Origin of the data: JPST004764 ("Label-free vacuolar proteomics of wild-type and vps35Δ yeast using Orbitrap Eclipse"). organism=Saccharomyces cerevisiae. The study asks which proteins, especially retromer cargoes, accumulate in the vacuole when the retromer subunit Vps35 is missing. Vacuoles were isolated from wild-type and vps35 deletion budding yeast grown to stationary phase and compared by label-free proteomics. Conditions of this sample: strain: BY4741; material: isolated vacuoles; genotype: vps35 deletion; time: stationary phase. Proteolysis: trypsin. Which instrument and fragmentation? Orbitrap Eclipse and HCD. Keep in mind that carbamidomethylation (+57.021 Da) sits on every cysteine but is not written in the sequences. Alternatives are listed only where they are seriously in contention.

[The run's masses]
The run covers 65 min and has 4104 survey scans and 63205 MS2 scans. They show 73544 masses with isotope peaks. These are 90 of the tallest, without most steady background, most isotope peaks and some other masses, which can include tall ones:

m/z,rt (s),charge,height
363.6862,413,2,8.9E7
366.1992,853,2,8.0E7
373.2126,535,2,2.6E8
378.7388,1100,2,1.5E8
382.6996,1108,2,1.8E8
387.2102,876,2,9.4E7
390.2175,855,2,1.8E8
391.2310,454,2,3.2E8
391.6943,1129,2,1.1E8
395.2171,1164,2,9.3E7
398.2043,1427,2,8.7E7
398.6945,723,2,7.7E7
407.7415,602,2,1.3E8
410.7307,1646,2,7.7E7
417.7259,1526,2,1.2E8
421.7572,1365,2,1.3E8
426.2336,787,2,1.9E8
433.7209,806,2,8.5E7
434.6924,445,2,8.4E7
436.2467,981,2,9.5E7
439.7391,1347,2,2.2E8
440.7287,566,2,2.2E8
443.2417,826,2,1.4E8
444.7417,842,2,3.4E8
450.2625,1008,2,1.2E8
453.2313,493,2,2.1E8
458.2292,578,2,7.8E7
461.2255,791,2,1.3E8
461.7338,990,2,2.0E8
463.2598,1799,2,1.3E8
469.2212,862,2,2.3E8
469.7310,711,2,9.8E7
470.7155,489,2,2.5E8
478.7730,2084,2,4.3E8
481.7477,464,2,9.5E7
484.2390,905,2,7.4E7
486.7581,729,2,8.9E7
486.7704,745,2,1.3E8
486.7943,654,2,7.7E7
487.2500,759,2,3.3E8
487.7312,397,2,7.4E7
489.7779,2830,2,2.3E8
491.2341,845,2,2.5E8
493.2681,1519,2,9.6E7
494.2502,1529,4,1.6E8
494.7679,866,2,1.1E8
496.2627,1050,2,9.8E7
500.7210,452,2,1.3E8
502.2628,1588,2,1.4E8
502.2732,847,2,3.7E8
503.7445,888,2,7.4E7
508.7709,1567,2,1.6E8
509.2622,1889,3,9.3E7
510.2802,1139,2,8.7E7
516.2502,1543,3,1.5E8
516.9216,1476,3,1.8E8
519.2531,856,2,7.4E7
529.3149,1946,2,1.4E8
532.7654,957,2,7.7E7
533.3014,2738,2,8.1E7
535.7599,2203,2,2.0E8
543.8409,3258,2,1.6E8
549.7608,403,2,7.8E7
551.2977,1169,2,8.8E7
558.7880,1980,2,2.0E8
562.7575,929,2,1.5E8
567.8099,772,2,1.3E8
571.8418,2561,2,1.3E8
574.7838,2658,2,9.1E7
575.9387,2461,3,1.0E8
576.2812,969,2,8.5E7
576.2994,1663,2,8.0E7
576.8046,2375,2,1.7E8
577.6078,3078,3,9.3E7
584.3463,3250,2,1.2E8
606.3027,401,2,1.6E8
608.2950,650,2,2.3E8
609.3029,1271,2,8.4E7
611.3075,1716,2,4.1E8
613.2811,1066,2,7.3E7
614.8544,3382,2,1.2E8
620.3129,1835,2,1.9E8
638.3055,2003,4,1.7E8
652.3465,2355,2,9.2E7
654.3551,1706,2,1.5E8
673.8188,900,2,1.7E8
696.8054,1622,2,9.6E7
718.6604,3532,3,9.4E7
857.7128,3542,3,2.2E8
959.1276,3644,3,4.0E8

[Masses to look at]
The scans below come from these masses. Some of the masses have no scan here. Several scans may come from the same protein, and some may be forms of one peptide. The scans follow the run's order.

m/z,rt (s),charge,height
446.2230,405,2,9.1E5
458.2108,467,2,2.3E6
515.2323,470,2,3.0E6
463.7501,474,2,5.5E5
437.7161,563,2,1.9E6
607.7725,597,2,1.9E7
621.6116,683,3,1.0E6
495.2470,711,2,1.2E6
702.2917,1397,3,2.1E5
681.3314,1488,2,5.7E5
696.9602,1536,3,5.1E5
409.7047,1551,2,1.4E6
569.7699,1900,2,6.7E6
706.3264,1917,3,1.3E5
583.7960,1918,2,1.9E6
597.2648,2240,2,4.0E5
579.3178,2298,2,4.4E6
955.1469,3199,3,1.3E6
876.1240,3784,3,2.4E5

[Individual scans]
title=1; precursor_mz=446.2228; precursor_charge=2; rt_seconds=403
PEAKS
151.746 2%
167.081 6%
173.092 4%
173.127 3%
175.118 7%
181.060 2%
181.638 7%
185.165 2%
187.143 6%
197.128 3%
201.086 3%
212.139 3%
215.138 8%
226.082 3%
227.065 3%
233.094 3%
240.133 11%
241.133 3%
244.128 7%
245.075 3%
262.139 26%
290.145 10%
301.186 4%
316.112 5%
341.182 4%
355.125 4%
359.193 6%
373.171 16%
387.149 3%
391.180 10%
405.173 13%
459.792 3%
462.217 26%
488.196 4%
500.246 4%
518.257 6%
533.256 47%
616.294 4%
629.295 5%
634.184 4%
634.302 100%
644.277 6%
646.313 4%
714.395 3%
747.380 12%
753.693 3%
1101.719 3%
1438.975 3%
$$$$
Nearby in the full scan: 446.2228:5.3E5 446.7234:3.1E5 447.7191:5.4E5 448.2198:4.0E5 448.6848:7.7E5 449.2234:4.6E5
Likeliest peptide: GSITAAEDK
Probability correct: 99%
Close rivals: n/a
From: Pleiotropic ABC efflux transporter of multiple drugs (PDR5, P33302)
Ions assigned: [(173.092, "int TA"), (187.143, "int IT-CO"), (197.128, "int IT-H2O"), (201.086, "int AE"), (215.138, "int IT"), (227.065, "int ED-H2O"), (240.133, "b3-H2O"), (244.128, "y2-H2O"), (245.075, "int ED"), (262.139, "y2"), (316.112, "int AED"), (341.182, "b4-H2O"), (359.193, "b4"), (373.171, "y3-H2O"), (387.149, "int AAED"), (391.180, "y3"), (462.217, "y4"), (533.256, "y5"), (616.294, "y6-H2O"), (634.302, "y6"), (747.380, "y7")]

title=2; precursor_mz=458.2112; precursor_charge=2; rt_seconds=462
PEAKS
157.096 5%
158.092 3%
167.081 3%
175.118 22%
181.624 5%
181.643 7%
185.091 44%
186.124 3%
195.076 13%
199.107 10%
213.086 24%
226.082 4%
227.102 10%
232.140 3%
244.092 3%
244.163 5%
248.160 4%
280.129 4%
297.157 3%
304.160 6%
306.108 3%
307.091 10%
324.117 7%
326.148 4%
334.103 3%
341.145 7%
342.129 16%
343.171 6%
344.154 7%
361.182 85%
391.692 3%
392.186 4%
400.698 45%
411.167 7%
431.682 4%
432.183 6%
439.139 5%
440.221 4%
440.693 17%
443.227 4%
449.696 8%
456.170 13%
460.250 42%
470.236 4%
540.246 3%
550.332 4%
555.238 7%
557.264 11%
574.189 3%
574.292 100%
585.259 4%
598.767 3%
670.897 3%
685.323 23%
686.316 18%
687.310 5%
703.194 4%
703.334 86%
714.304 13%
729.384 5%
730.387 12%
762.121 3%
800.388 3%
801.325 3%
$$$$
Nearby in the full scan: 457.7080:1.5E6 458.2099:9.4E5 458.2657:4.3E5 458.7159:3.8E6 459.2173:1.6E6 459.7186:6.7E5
Likeliest peptide: DPENVGER
Probability correct: 99%
Close rivals: n/a
From: Pleiotropic ABC efflux transporter of multiple drugs (PDR5, P33302)
Ions assigned: [(157.096, "int VG"), (158.092, "y1-NH3"), (175.118, "y1"), (185.091, "a2"), (195.076, "b2-H2O"), (199.107, "int PE-CO"), (213.086, "b2"), (226.082, "int EN-H2O"), (227.102, "int PE"), (244.092, "int EN"), (304.160, "y2"), (324.117, "b3-H2O"), (341.145, "int PEN"), (342.129, "b3"), (343.171, "y3-H2O"), (344.154, "y3-NH3"), (361.182, "y3"), (391.692, "y7-H2O^2"), (392.186, "y7-NH3^2"), (400.698, "y7^2"), (439.139, "b4-NH3"), (443.227, "y4-NH3"), (449.696, "prec-NH3^2"), (456.170, "b4"), (460.250, "y4"), (555.238, "b5"), (557.264, "y5-NH3"), (574.292, "y5"), (685.323, "y6-H2O"), (703.334, "y6"), (800.388, "y7")]

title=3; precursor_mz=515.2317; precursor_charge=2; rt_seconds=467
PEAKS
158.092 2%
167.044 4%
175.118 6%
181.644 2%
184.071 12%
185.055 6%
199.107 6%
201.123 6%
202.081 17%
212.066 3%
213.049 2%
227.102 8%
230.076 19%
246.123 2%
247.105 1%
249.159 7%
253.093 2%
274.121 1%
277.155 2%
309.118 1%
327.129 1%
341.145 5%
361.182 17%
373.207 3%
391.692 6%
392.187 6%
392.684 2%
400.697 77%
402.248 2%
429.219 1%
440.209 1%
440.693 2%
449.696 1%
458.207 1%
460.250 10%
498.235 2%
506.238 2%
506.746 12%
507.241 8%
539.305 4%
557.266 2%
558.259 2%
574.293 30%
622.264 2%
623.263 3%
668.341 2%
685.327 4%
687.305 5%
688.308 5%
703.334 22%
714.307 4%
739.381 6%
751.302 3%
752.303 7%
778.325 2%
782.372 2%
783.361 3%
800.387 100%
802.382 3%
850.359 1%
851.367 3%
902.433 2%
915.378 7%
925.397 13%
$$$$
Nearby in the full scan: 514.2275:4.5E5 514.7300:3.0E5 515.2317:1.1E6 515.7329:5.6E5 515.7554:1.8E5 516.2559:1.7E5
Relative to scan 2, the neutral mass is about 114.04 Da heavier. Recurring here: scan 2's y1, y3, y4, y5, y6, y7 and y7^2. Shifted by that mass: scan 2's b2 to 327.129 (b3 here).
Likeliest peptide: NDPENVGER
Probability correct: 99%
Close rivals: n/a
From: Pleiotropic ABC efflux transporter of multiple drugs (PDR5, P33302)
Ions assigned: [(158.092, "y1-NH3"), (175.118, "y1"), (199.107, "int PE-CO"), (202.081, "a2"), (212.066, "b2-H2O"), (213.049, "b2-NH3"), (227.102, "int PE"), (230.076, "b2"), (309.118, "b3-H2O"), (327.129, "b3"), (341.145, "int PEN"), (361.182, "y3"), (391.692, "y7-H2O^2"), (392.187, "y7-NH3^2"), (400.697, "y7^2"), (440.209, "int PENV"), (449.696, "y8-NH3^2"), (458.207, "y8^2"), (460.250, "y4"), (557.266, "y5-NH3"), (574.293, "y5"), (685.327, "y6-H2O"), (703.334, "y6"), (782.372, "y7-H2O"), (783.361, "y7-NH3"), (800.387, "y7")]

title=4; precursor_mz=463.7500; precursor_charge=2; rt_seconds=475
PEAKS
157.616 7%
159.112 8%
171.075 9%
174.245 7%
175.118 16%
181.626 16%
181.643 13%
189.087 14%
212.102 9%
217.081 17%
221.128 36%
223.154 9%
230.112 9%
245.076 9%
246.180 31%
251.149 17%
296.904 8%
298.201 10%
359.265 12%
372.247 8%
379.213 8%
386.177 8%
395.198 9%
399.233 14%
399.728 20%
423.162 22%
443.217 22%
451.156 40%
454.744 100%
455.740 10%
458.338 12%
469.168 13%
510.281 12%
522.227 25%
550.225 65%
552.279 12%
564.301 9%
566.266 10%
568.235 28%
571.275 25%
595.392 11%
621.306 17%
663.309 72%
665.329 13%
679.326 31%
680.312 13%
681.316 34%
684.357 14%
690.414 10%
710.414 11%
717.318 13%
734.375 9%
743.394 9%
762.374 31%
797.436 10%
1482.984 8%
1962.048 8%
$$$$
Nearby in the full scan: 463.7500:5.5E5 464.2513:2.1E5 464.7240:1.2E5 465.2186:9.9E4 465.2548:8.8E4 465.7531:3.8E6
Likeliest peptide: ESDHVLVK
Probability correct: 99%
Close rivals: n/a
From: Protein-S-isoprenylcysteine O-methyltransferase (STE14, P32584)
Ions assigned: [(189.087, "a2"), (217.081, "b2"), (246.180, "y2"), (298.201, "y5^2"), (359.265, "y3"), (399.233, "y7^2"), (451.156, "b4-H2O"), (454.744, "prec-H2O^2"), (458.338, "y4"), (469.168, "b4"), (550.225, "b5-H2O"), (568.235, "b5"), (595.392, "y5"), (663.309, "b6-H2O"), (681.316, "b6"), (710.414, "y6"), (762.374, "b7-H2O"), (797.436, "y7")]

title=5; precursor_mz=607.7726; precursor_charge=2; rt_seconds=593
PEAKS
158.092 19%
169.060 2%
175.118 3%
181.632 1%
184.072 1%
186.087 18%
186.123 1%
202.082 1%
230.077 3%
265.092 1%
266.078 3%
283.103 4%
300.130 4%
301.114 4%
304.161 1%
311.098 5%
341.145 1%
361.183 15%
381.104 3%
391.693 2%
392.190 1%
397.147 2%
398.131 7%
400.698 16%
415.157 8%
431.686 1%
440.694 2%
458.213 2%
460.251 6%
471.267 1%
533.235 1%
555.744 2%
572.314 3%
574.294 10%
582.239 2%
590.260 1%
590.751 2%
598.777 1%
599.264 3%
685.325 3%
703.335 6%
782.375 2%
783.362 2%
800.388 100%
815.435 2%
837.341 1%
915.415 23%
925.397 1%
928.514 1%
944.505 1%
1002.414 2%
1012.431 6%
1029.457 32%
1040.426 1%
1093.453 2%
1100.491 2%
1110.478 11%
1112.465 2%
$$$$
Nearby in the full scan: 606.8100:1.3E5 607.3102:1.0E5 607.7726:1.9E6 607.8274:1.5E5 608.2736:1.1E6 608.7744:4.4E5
Compared with scan 3, the neutral mass is about 185.08 Da heavier. Shared peaks include that scan's y1, y3, y4, y5, y6, y7, y7^2 and y8^2. Moved by the same mass: that scan's b2 to 415.157 (b4 here).
Likeliest peptide: NANDPENVGER
Probability correct: 99%
Close rivals: n/a
From: Pleiotropic ABC efflux transporter of multiple drugs (PDR5, P33302)
Ions assigned: [(158.092, "a2"), (169.060, "b2-NH3"), (175.118, "y1"), (186.087, "b2"), (202.082, "int ND-CO"), (230.077, "int ND"), (283.103, "b3-NH3"), (300.130, "b3"), (301.114, "int AND"), (304.161, "y2"), (341.145, "int PEN"), (361.183, "y3"), (391.693, "y7-H2O^2"), (397.147, "b4-H2O"), (398.131, "b4-NH3"), (400.698, "y7^2"), (415.157, "b4"), (458.213, "y8^2"), (460.251, "y4"), (574.294, "y5"), (599.264, "prec-NH3^2"), (685.325, "y6-H2O"), (703.335, "y6"), (782.375, "y7-H2O"), (783.362, "y7-NH3"), (800.388, "y7"), (837.341, "b8-NH3"), (915.415, "y8"), (1012.431, "y9-NH3"), (1029.457, "y9"), (1040.426, "b10"), (1100.491, "y10")]

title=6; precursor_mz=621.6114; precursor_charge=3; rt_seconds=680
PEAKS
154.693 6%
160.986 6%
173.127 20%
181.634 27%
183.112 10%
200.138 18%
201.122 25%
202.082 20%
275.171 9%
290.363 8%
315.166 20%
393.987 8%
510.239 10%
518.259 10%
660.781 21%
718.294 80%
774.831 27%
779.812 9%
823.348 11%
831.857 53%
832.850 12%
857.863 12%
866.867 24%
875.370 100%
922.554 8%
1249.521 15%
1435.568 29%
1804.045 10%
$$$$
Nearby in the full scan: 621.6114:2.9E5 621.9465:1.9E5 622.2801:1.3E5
Likeliest peptide: ISNIDADDDKEENEQK
Probability correct: 99%
Close rivals: n/a
From: Non-histone protein 10 (NHP10, Q03435)
Ions assigned: [(173.127, "a2"), (183.112, "b2-H2O"), (201.122, "b2"), (202.082, "int SN"), (275.171, "y2"), (315.166, "b3"), (510.239, "y8^2"), (518.259, "y4"), (660.781, "y11^2"), (718.294, "y12^2"), (774.831, "y13^2"), (823.348, "y14-NH3^2"), (831.857, "y14^2"), (866.867, "y15-NH3^2"), (875.370, "y15^2"), (1249.521, "y10"), (1435.568, "y12")]

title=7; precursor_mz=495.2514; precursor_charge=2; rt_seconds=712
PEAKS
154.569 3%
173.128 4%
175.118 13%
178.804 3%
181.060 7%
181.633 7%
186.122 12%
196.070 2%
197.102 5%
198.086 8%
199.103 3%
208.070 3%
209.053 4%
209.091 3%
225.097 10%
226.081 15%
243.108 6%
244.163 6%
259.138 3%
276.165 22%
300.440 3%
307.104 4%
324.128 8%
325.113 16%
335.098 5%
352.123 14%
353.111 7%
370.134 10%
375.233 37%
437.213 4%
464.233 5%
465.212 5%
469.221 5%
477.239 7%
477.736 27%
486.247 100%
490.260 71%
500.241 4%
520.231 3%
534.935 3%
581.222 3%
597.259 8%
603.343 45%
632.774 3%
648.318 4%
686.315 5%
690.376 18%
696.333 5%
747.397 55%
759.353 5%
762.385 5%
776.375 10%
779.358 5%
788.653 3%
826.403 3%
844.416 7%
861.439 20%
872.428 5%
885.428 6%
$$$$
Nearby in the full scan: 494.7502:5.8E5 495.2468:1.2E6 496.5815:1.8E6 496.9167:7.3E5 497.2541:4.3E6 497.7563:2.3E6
Likeliest peptide: QNGSLDVTR
Probability correct: 99%
Close rivals: n/a
From: Non-histone protein 10 (NHP10, Q03435)
Ions assigned: [(175.118, "y1"), (225.097, "b2-H2O"), (226.081, "b2-NH3"), (243.108, "b2"), (259.138, "y2-NH3"), (276.165, "y2"), (370.134, "b4-NH3"), (375.233, "y3"), (486.247, "prec-H2O^2"), (490.260, "y4"), (500.241, "b5"), (597.259, "b6-H2O"), (603.343, "y5"), (690.376, "y6"), (696.333, "b7-H2O"), (747.397, "y7"), (844.416, "y8-NH3"), (861.439, "y8")]

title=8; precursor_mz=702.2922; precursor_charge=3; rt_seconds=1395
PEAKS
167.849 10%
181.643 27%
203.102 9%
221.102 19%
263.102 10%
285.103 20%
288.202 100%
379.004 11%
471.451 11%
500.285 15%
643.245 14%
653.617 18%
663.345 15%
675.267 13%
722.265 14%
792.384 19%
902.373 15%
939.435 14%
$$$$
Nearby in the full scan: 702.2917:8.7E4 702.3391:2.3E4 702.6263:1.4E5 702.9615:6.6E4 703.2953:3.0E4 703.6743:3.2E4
Likeliest peptide: M(+15.99)HQDFQEDEHEYPDIR
Probability correct: 90%
Close rivals: n/a
From: Protein-S-isoprenylcysteine O-methyltransferase (STE14, P32584)
Ions assigned: [(221.102, "b2-CH4SO"), (263.102, "int DF"), (285.103, "b2"), (288.202, "y2"), (500.285, "y4"), (663.345, "y5"), (675.267, "b5"), (792.384, "y6"), (902.373, "y14-NH3^2")]

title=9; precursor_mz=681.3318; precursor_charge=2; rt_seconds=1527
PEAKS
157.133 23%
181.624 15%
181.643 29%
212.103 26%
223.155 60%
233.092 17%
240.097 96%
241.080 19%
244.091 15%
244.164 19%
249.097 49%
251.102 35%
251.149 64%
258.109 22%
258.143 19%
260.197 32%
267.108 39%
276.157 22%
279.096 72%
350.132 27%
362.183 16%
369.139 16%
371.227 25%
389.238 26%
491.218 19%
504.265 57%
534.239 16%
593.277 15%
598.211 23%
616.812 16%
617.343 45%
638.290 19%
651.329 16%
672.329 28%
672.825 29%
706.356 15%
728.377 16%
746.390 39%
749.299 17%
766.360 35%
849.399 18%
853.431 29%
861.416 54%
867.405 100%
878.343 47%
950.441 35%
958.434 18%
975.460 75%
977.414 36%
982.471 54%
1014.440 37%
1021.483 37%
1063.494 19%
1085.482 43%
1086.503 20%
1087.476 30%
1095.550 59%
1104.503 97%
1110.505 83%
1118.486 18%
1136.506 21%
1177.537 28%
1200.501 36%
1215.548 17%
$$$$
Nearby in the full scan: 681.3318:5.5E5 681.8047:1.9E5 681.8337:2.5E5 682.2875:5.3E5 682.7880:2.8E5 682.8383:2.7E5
Likeliest peptide: EHLEFIESTEK
Probability correct: 99%
Close rivals: n/a
From: Histone deacetylase HDA1 (HDA1, P53973)
Ions assigned: [(249.097, "b2-H2O"), (258.143, "y2-H2O"), (267.108, "b2"), (276.157, "y2"), (362.183, "b3-H2O"), (491.218, "b4-H2O"), (593.277, "y5"), (616.812, "y10^2"), (638.290, "b5-H2O"), (672.329, "prec-H2O^2"), (672.825, "prec-NH3^2"), (706.356, "y6"), (853.431, "y7"), (982.471, "y8"), (1086.503, "b9"), (1095.550, "y9"), (1215.548, "b10")]
Likely co-fragmented peptide: YDAM(+15.99)TDEFVEK, 2+, precursor 682.29. Ions: b2 279.096, b3 350.132, y5 651.329, y6 766.360, y7 867.405, y8 1014.440, y9 1085.482, y10 1200.501

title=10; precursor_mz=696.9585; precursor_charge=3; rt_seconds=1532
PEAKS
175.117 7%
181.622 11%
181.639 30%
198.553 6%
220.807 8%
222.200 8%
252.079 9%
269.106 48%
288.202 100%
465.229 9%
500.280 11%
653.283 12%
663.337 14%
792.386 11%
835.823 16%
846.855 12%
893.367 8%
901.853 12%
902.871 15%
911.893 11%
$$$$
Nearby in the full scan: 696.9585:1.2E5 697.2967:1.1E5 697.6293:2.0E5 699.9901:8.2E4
Compared with scan 8, the neutral mass is about 16.00 Da lighter. The peaks in common include scan 8's y2, y4, y5 and y6. Shifted by that mass: that scan's b2 to 269.106.
Likeliest peptide: MHQDFQEDEHEYPDIR
Probability correct: 99%
Close rivals: n/a
From: Protein-S-isoprenylcysteine O-methyltransferase (STE14, P32584)
Ions assigned: [(175.117, "y1"), (269.106, "b2"), (288.202, "y2"), (465.229, "y7^2"), (500.280, "y4"), (653.283, "y15^3"), (663.337, "y5"), (792.386, "y6"), (846.855, "y13^2")]

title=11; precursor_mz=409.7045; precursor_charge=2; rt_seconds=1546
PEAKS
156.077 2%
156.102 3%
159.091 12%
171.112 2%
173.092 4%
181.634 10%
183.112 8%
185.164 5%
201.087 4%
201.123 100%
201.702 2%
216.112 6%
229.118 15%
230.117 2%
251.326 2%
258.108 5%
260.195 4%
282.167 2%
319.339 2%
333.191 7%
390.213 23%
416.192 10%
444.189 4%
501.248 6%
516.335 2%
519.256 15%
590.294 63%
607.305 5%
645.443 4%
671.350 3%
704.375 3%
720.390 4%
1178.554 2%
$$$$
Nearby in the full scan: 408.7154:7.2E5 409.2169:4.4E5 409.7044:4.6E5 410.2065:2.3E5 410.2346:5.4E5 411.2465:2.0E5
Likeliest peptide: DLAEGWK
Probability correct: 98%
Close rivals: n/a
From: Non-histone protein 10 (NHP10, Q03435)
Ions assigned: [(159.091, "immonium W"), (173.092, "int AE-CO"), (201.087, "int AE"), (201.123, "a2"), (229.118, "b2"), (258.108, "int AEG"), (333.191, "y2"), (390.213, "y3"), (444.189, "int AEGW"), (501.248, "y4-H2O"), (519.256, "y4"), (590.294, "y5")]

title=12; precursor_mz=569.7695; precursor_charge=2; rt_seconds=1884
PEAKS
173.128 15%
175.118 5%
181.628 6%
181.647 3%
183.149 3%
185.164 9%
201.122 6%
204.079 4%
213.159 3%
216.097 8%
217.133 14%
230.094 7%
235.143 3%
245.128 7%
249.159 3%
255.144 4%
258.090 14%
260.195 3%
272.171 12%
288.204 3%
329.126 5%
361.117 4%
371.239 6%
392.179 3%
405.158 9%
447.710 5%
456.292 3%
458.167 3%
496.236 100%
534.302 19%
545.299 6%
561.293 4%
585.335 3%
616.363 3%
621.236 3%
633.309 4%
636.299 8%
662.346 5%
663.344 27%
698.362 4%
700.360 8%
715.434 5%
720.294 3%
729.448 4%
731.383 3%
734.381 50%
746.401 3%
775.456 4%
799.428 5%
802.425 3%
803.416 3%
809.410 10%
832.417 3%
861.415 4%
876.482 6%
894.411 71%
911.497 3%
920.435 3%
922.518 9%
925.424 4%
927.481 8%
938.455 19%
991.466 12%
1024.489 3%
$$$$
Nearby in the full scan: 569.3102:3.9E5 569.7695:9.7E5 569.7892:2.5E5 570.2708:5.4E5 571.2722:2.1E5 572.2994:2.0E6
Likeliest peptide: FPCAEYVPR
Probability correct: 99%
Close rivals: n/a
From: Pleiotropic ABC efflux transporter of multiple drugs (PDR5, P33302)
Ions assigned: [(175.118, "y1"), (217.133, "a2"), (230.094, "int PC-CO"), (245.128, "b2"), (255.144, "y2-NH3"), (258.090, "int PC"), (272.171, "y2"), (329.126, "int PCA"), (361.117, "int CAE"), (371.239, "y3"), (392.179, "int EYV"), (405.158, "b3"), (447.710, "y7^2"), (458.167, "int PCAE"), (496.236, "y8^2"), (534.302, "y4"), (621.236, "int PCAEY"), (663.344, "y5"), (734.381, "y6"), (894.411, "y7"), (991.466, "y8")]

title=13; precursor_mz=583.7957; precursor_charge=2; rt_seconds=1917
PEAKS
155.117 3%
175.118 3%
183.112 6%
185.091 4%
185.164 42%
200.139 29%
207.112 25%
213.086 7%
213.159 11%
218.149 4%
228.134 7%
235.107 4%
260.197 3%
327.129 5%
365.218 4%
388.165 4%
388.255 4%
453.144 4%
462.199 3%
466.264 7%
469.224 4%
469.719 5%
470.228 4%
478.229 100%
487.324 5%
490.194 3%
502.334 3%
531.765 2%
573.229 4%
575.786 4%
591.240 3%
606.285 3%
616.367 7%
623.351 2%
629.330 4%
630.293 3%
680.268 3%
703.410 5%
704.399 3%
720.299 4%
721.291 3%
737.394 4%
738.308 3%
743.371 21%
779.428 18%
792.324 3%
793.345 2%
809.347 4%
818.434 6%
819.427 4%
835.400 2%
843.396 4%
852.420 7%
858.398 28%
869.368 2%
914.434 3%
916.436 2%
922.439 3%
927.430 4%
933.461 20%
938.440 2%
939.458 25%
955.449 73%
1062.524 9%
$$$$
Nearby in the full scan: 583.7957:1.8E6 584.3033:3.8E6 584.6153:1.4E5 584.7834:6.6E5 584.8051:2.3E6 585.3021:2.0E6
Likeliest peptide: NLCYEVQIK
Probability correct: 99%
Close rivals: n/a
From: Pleiotropic ABC efflux transporter of multiple drugs (PDR5, P33302)
Ions assigned: [(200.139, "a2"), (228.134, "b2"), (260.197, "y2"), (388.165, "b3"), (388.255, "y3"), (470.228, "y7^2"), (487.324, "y4"), (616.367, "y5"), (680.268, "b5"), (779.428, "y6"), (922.439, "y7-NH3"), (939.458, "y7")]

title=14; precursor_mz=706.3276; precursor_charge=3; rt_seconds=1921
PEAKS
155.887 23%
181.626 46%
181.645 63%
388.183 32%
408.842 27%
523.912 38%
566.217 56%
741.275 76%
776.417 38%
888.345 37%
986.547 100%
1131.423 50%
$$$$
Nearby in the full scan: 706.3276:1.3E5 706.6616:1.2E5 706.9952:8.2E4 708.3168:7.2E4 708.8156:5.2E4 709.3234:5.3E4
Likeliest peptide: HANSGCNFNEPINDSIISK
Probability correct: 60%
Close rivals: n/a
From: Histone deacetylase HDA1 (HDA1, P53973), if the peptide is right
Ions assigned: [(566.217, "b10^2"), (741.275, "b7"), (776.417, "y7"), (888.345, "b8"), (986.547, "y9"), (1131.423, "b10")]

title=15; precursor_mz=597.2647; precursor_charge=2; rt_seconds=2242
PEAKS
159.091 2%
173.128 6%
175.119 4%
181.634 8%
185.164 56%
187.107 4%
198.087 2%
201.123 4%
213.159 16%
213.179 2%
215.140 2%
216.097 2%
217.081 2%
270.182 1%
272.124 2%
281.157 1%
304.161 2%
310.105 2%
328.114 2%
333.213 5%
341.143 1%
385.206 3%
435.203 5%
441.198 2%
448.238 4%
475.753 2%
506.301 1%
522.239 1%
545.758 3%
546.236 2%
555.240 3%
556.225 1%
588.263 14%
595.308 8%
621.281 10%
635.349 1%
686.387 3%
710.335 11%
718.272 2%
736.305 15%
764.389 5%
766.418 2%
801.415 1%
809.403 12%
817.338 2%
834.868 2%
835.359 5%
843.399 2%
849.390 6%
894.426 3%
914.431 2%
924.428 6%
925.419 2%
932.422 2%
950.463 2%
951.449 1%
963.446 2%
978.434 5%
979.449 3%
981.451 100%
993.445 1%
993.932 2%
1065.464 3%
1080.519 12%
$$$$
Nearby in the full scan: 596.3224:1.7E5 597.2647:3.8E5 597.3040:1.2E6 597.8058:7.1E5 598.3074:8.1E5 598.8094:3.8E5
Likeliest peptide: QSELDWMER
Probability correct: 99%
Close rivals: n/a
From: Pleiotropic ABC efflux transporter of multiple drugs (PDR5, P33302)
Ions assigned: [(159.091, "immonium W"), (175.119, "y1"), (198.087, "b2-H2O"), (216.097, "b2"), (304.161, "y2"), (328.114, "b3-NH3"), (435.203, "y3"), (441.198, "b4-NH3"), (555.240, "b5-H2O"), (556.225, "b5-NH3"), (588.263, "prec-H2O^2"), (621.281, "y4"), (736.305, "y5"), (849.390, "y6"), (978.434, "y7"), (1065.464, "y8")]

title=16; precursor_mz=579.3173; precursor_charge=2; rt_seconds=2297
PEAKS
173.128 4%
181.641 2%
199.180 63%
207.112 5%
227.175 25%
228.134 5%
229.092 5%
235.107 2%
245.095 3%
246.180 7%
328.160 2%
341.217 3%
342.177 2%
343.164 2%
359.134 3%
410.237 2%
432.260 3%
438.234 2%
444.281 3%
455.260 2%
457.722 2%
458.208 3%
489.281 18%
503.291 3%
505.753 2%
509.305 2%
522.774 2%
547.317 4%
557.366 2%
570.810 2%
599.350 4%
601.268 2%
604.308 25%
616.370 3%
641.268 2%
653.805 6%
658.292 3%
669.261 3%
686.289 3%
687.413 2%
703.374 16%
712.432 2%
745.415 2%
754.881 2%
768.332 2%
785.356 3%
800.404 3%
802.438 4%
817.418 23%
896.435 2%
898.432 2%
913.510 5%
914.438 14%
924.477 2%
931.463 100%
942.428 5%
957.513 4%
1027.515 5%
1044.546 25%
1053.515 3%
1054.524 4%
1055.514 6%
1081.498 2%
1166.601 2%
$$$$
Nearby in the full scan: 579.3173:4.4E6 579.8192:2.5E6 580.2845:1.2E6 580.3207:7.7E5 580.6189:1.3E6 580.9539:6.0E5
Likeliest peptide: ILNNVDGWVK
Probability correct: 99%
Close rivals: n/a
From: Pleiotropic ABC efflux transporter of multiple drugs (PDR5, P33302) (or a close relative)
Ions assigned: [(199.180, "a2"), (227.175, "b2"), (228.134, "int LN"), (229.092, "int NN"), (246.180, "y2"), (328.160, "int NNV"), (341.217, "b3"), (342.177, "int LNN"), (359.134, "int DGW"), (432.260, "y3"), (438.234, "b4-NH3"), (455.260, "b4"), (457.722, "y8-NH3^2"), (489.281, "y4"), (522.774, "y9^2"), (570.810, "prec-NH3^2"), (604.308, "y5"), (703.374, "y6"), (817.418, "y7"), (914.438, "y8-NH3"), (931.463, "y8"), (1027.515, "y9-NH3"), (1044.546, "y9")]

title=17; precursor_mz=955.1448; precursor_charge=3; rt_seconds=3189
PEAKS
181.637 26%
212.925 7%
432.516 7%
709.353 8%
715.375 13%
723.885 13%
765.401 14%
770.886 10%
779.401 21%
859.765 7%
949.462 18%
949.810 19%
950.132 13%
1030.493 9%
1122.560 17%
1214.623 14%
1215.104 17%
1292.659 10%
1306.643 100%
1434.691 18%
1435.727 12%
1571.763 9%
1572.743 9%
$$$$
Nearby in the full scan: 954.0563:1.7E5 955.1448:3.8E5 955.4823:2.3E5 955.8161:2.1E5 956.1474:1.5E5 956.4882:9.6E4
Likeliest peptide: LANHGQAILCTIHQPSAILMQEFDR
Probability correct: 60%
Close rivals: n/a
From: Pleiotropic ABC efflux transporter of multiple drugs (PDR5, P33302), if the peptide is right
Ions assigned: [(709.353, "y12-NH3^2"), (715.375, "b13^2"), (770.886, "b14-NH3^2"), (779.401, "b14^2"), (949.462, "prec-NH3^3"), (1122.560, "y9"), (1214.623, "y21^2"), (1292.659, "b12"), (1306.643, "y11"), (1434.691, "y12"), (1571.763, "y13")]

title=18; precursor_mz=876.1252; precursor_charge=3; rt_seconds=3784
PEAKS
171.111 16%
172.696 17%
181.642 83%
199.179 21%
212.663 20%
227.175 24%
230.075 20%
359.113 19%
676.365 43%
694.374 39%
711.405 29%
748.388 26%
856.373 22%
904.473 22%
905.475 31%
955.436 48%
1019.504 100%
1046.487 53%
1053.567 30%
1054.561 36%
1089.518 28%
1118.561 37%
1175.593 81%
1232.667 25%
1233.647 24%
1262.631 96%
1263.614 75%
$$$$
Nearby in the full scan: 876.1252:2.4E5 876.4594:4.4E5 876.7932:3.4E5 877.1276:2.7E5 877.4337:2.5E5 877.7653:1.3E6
Likeliest peptide: ILAENGLINDPTLSGVDDLGDLMLK
Probability correct: 90%
Close rivals: n/a
From: Histone deacetylase HDA1 (HDA1, P53973)
Ions assigned: [(171.111, "int GL"), (199.179, "a2"), (227.175, "b2"), (230.075, "int ND"), (676.365, "y6"), (694.374, "b7-NH3"), (711.405, "b7"), (904.473, "y8"), (1019.504, "y9"), (1053.567, "b10"), (1054.561, "b10 isotope"), (1118.561, "y10"), (1175.593, "y11"), (1233.647, "b12-H2O"), (1262.631, "y12")]

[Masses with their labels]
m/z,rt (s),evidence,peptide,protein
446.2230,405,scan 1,GSITAAEDK,PDR5
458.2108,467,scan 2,DPENVGER,PDR5
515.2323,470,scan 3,NDPENVGER,PDR5
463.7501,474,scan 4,ESDHVLVK,STE14
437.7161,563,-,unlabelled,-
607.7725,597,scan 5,NANDPENVGER,PDR5
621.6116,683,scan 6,ISNIDADDDKEENEQK,NHP10
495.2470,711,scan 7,QNGSLDVTR,NHP10
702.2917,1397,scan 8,M(+15.99)HQDFQEDEHEYPDIR,STE14
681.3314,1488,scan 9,EHLEFIESTEK,HDA1
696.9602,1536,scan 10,MHQDFQEDEHEYPDIR,STE14
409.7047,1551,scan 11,DLAEGWK,NHP10
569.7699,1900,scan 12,FPCAEYVPR,PDR5
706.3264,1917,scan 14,HANSGCNFNEPINDSIISK (uncertain),"HDA1, if the peptide is right"
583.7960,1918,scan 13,NLCYEVQIK,PDR5
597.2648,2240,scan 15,QSELDWMER,PDR5
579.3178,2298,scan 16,ILNNVDGWVK,PDR5 (or a close relative)
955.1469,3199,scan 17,LANHGQAILCTIHQPSAILMQEFDR (uncertain),"PDR5, if the peptide is right"
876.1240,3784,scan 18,ILAENGLINDPTLSGVDDLGDLMLK,HDA1

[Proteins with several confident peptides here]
- Scans 1, 2, 3, 5, 12, 13, 15 and 16: 8 peptides of Pleiotropic ABC efflux transporter of multiple drugs (PDR5, P33302). These scans cover residues 720-728, 826-836, 873-881, 887-896, 1155-1163 and 1169-1177 of its 1511 residues. 1 of the peptides could also come from a close relative. Scan 17 may belong here too.
- Scans 4, 8 and 10: 2 peptides of Protein-S-isoprenylcysteine O-methyltransferase (STE14, P32584). These scans cover residues 1-16 and 156-163 of its 239 residues.
- Scans 6, 7 and 11: 3 peptides of Non-histone protein 10 (NHP10, Q03435). These scans cover residues 114-129 and 161-176 of its 203 residues.
- Scans 9 and 18: 2 peptides of Histone deacetylase HDA1 (HDA1, P53973). These scans cover residues 96-120 and 138-148 of its 706 residues. Scan 14 may belong here too.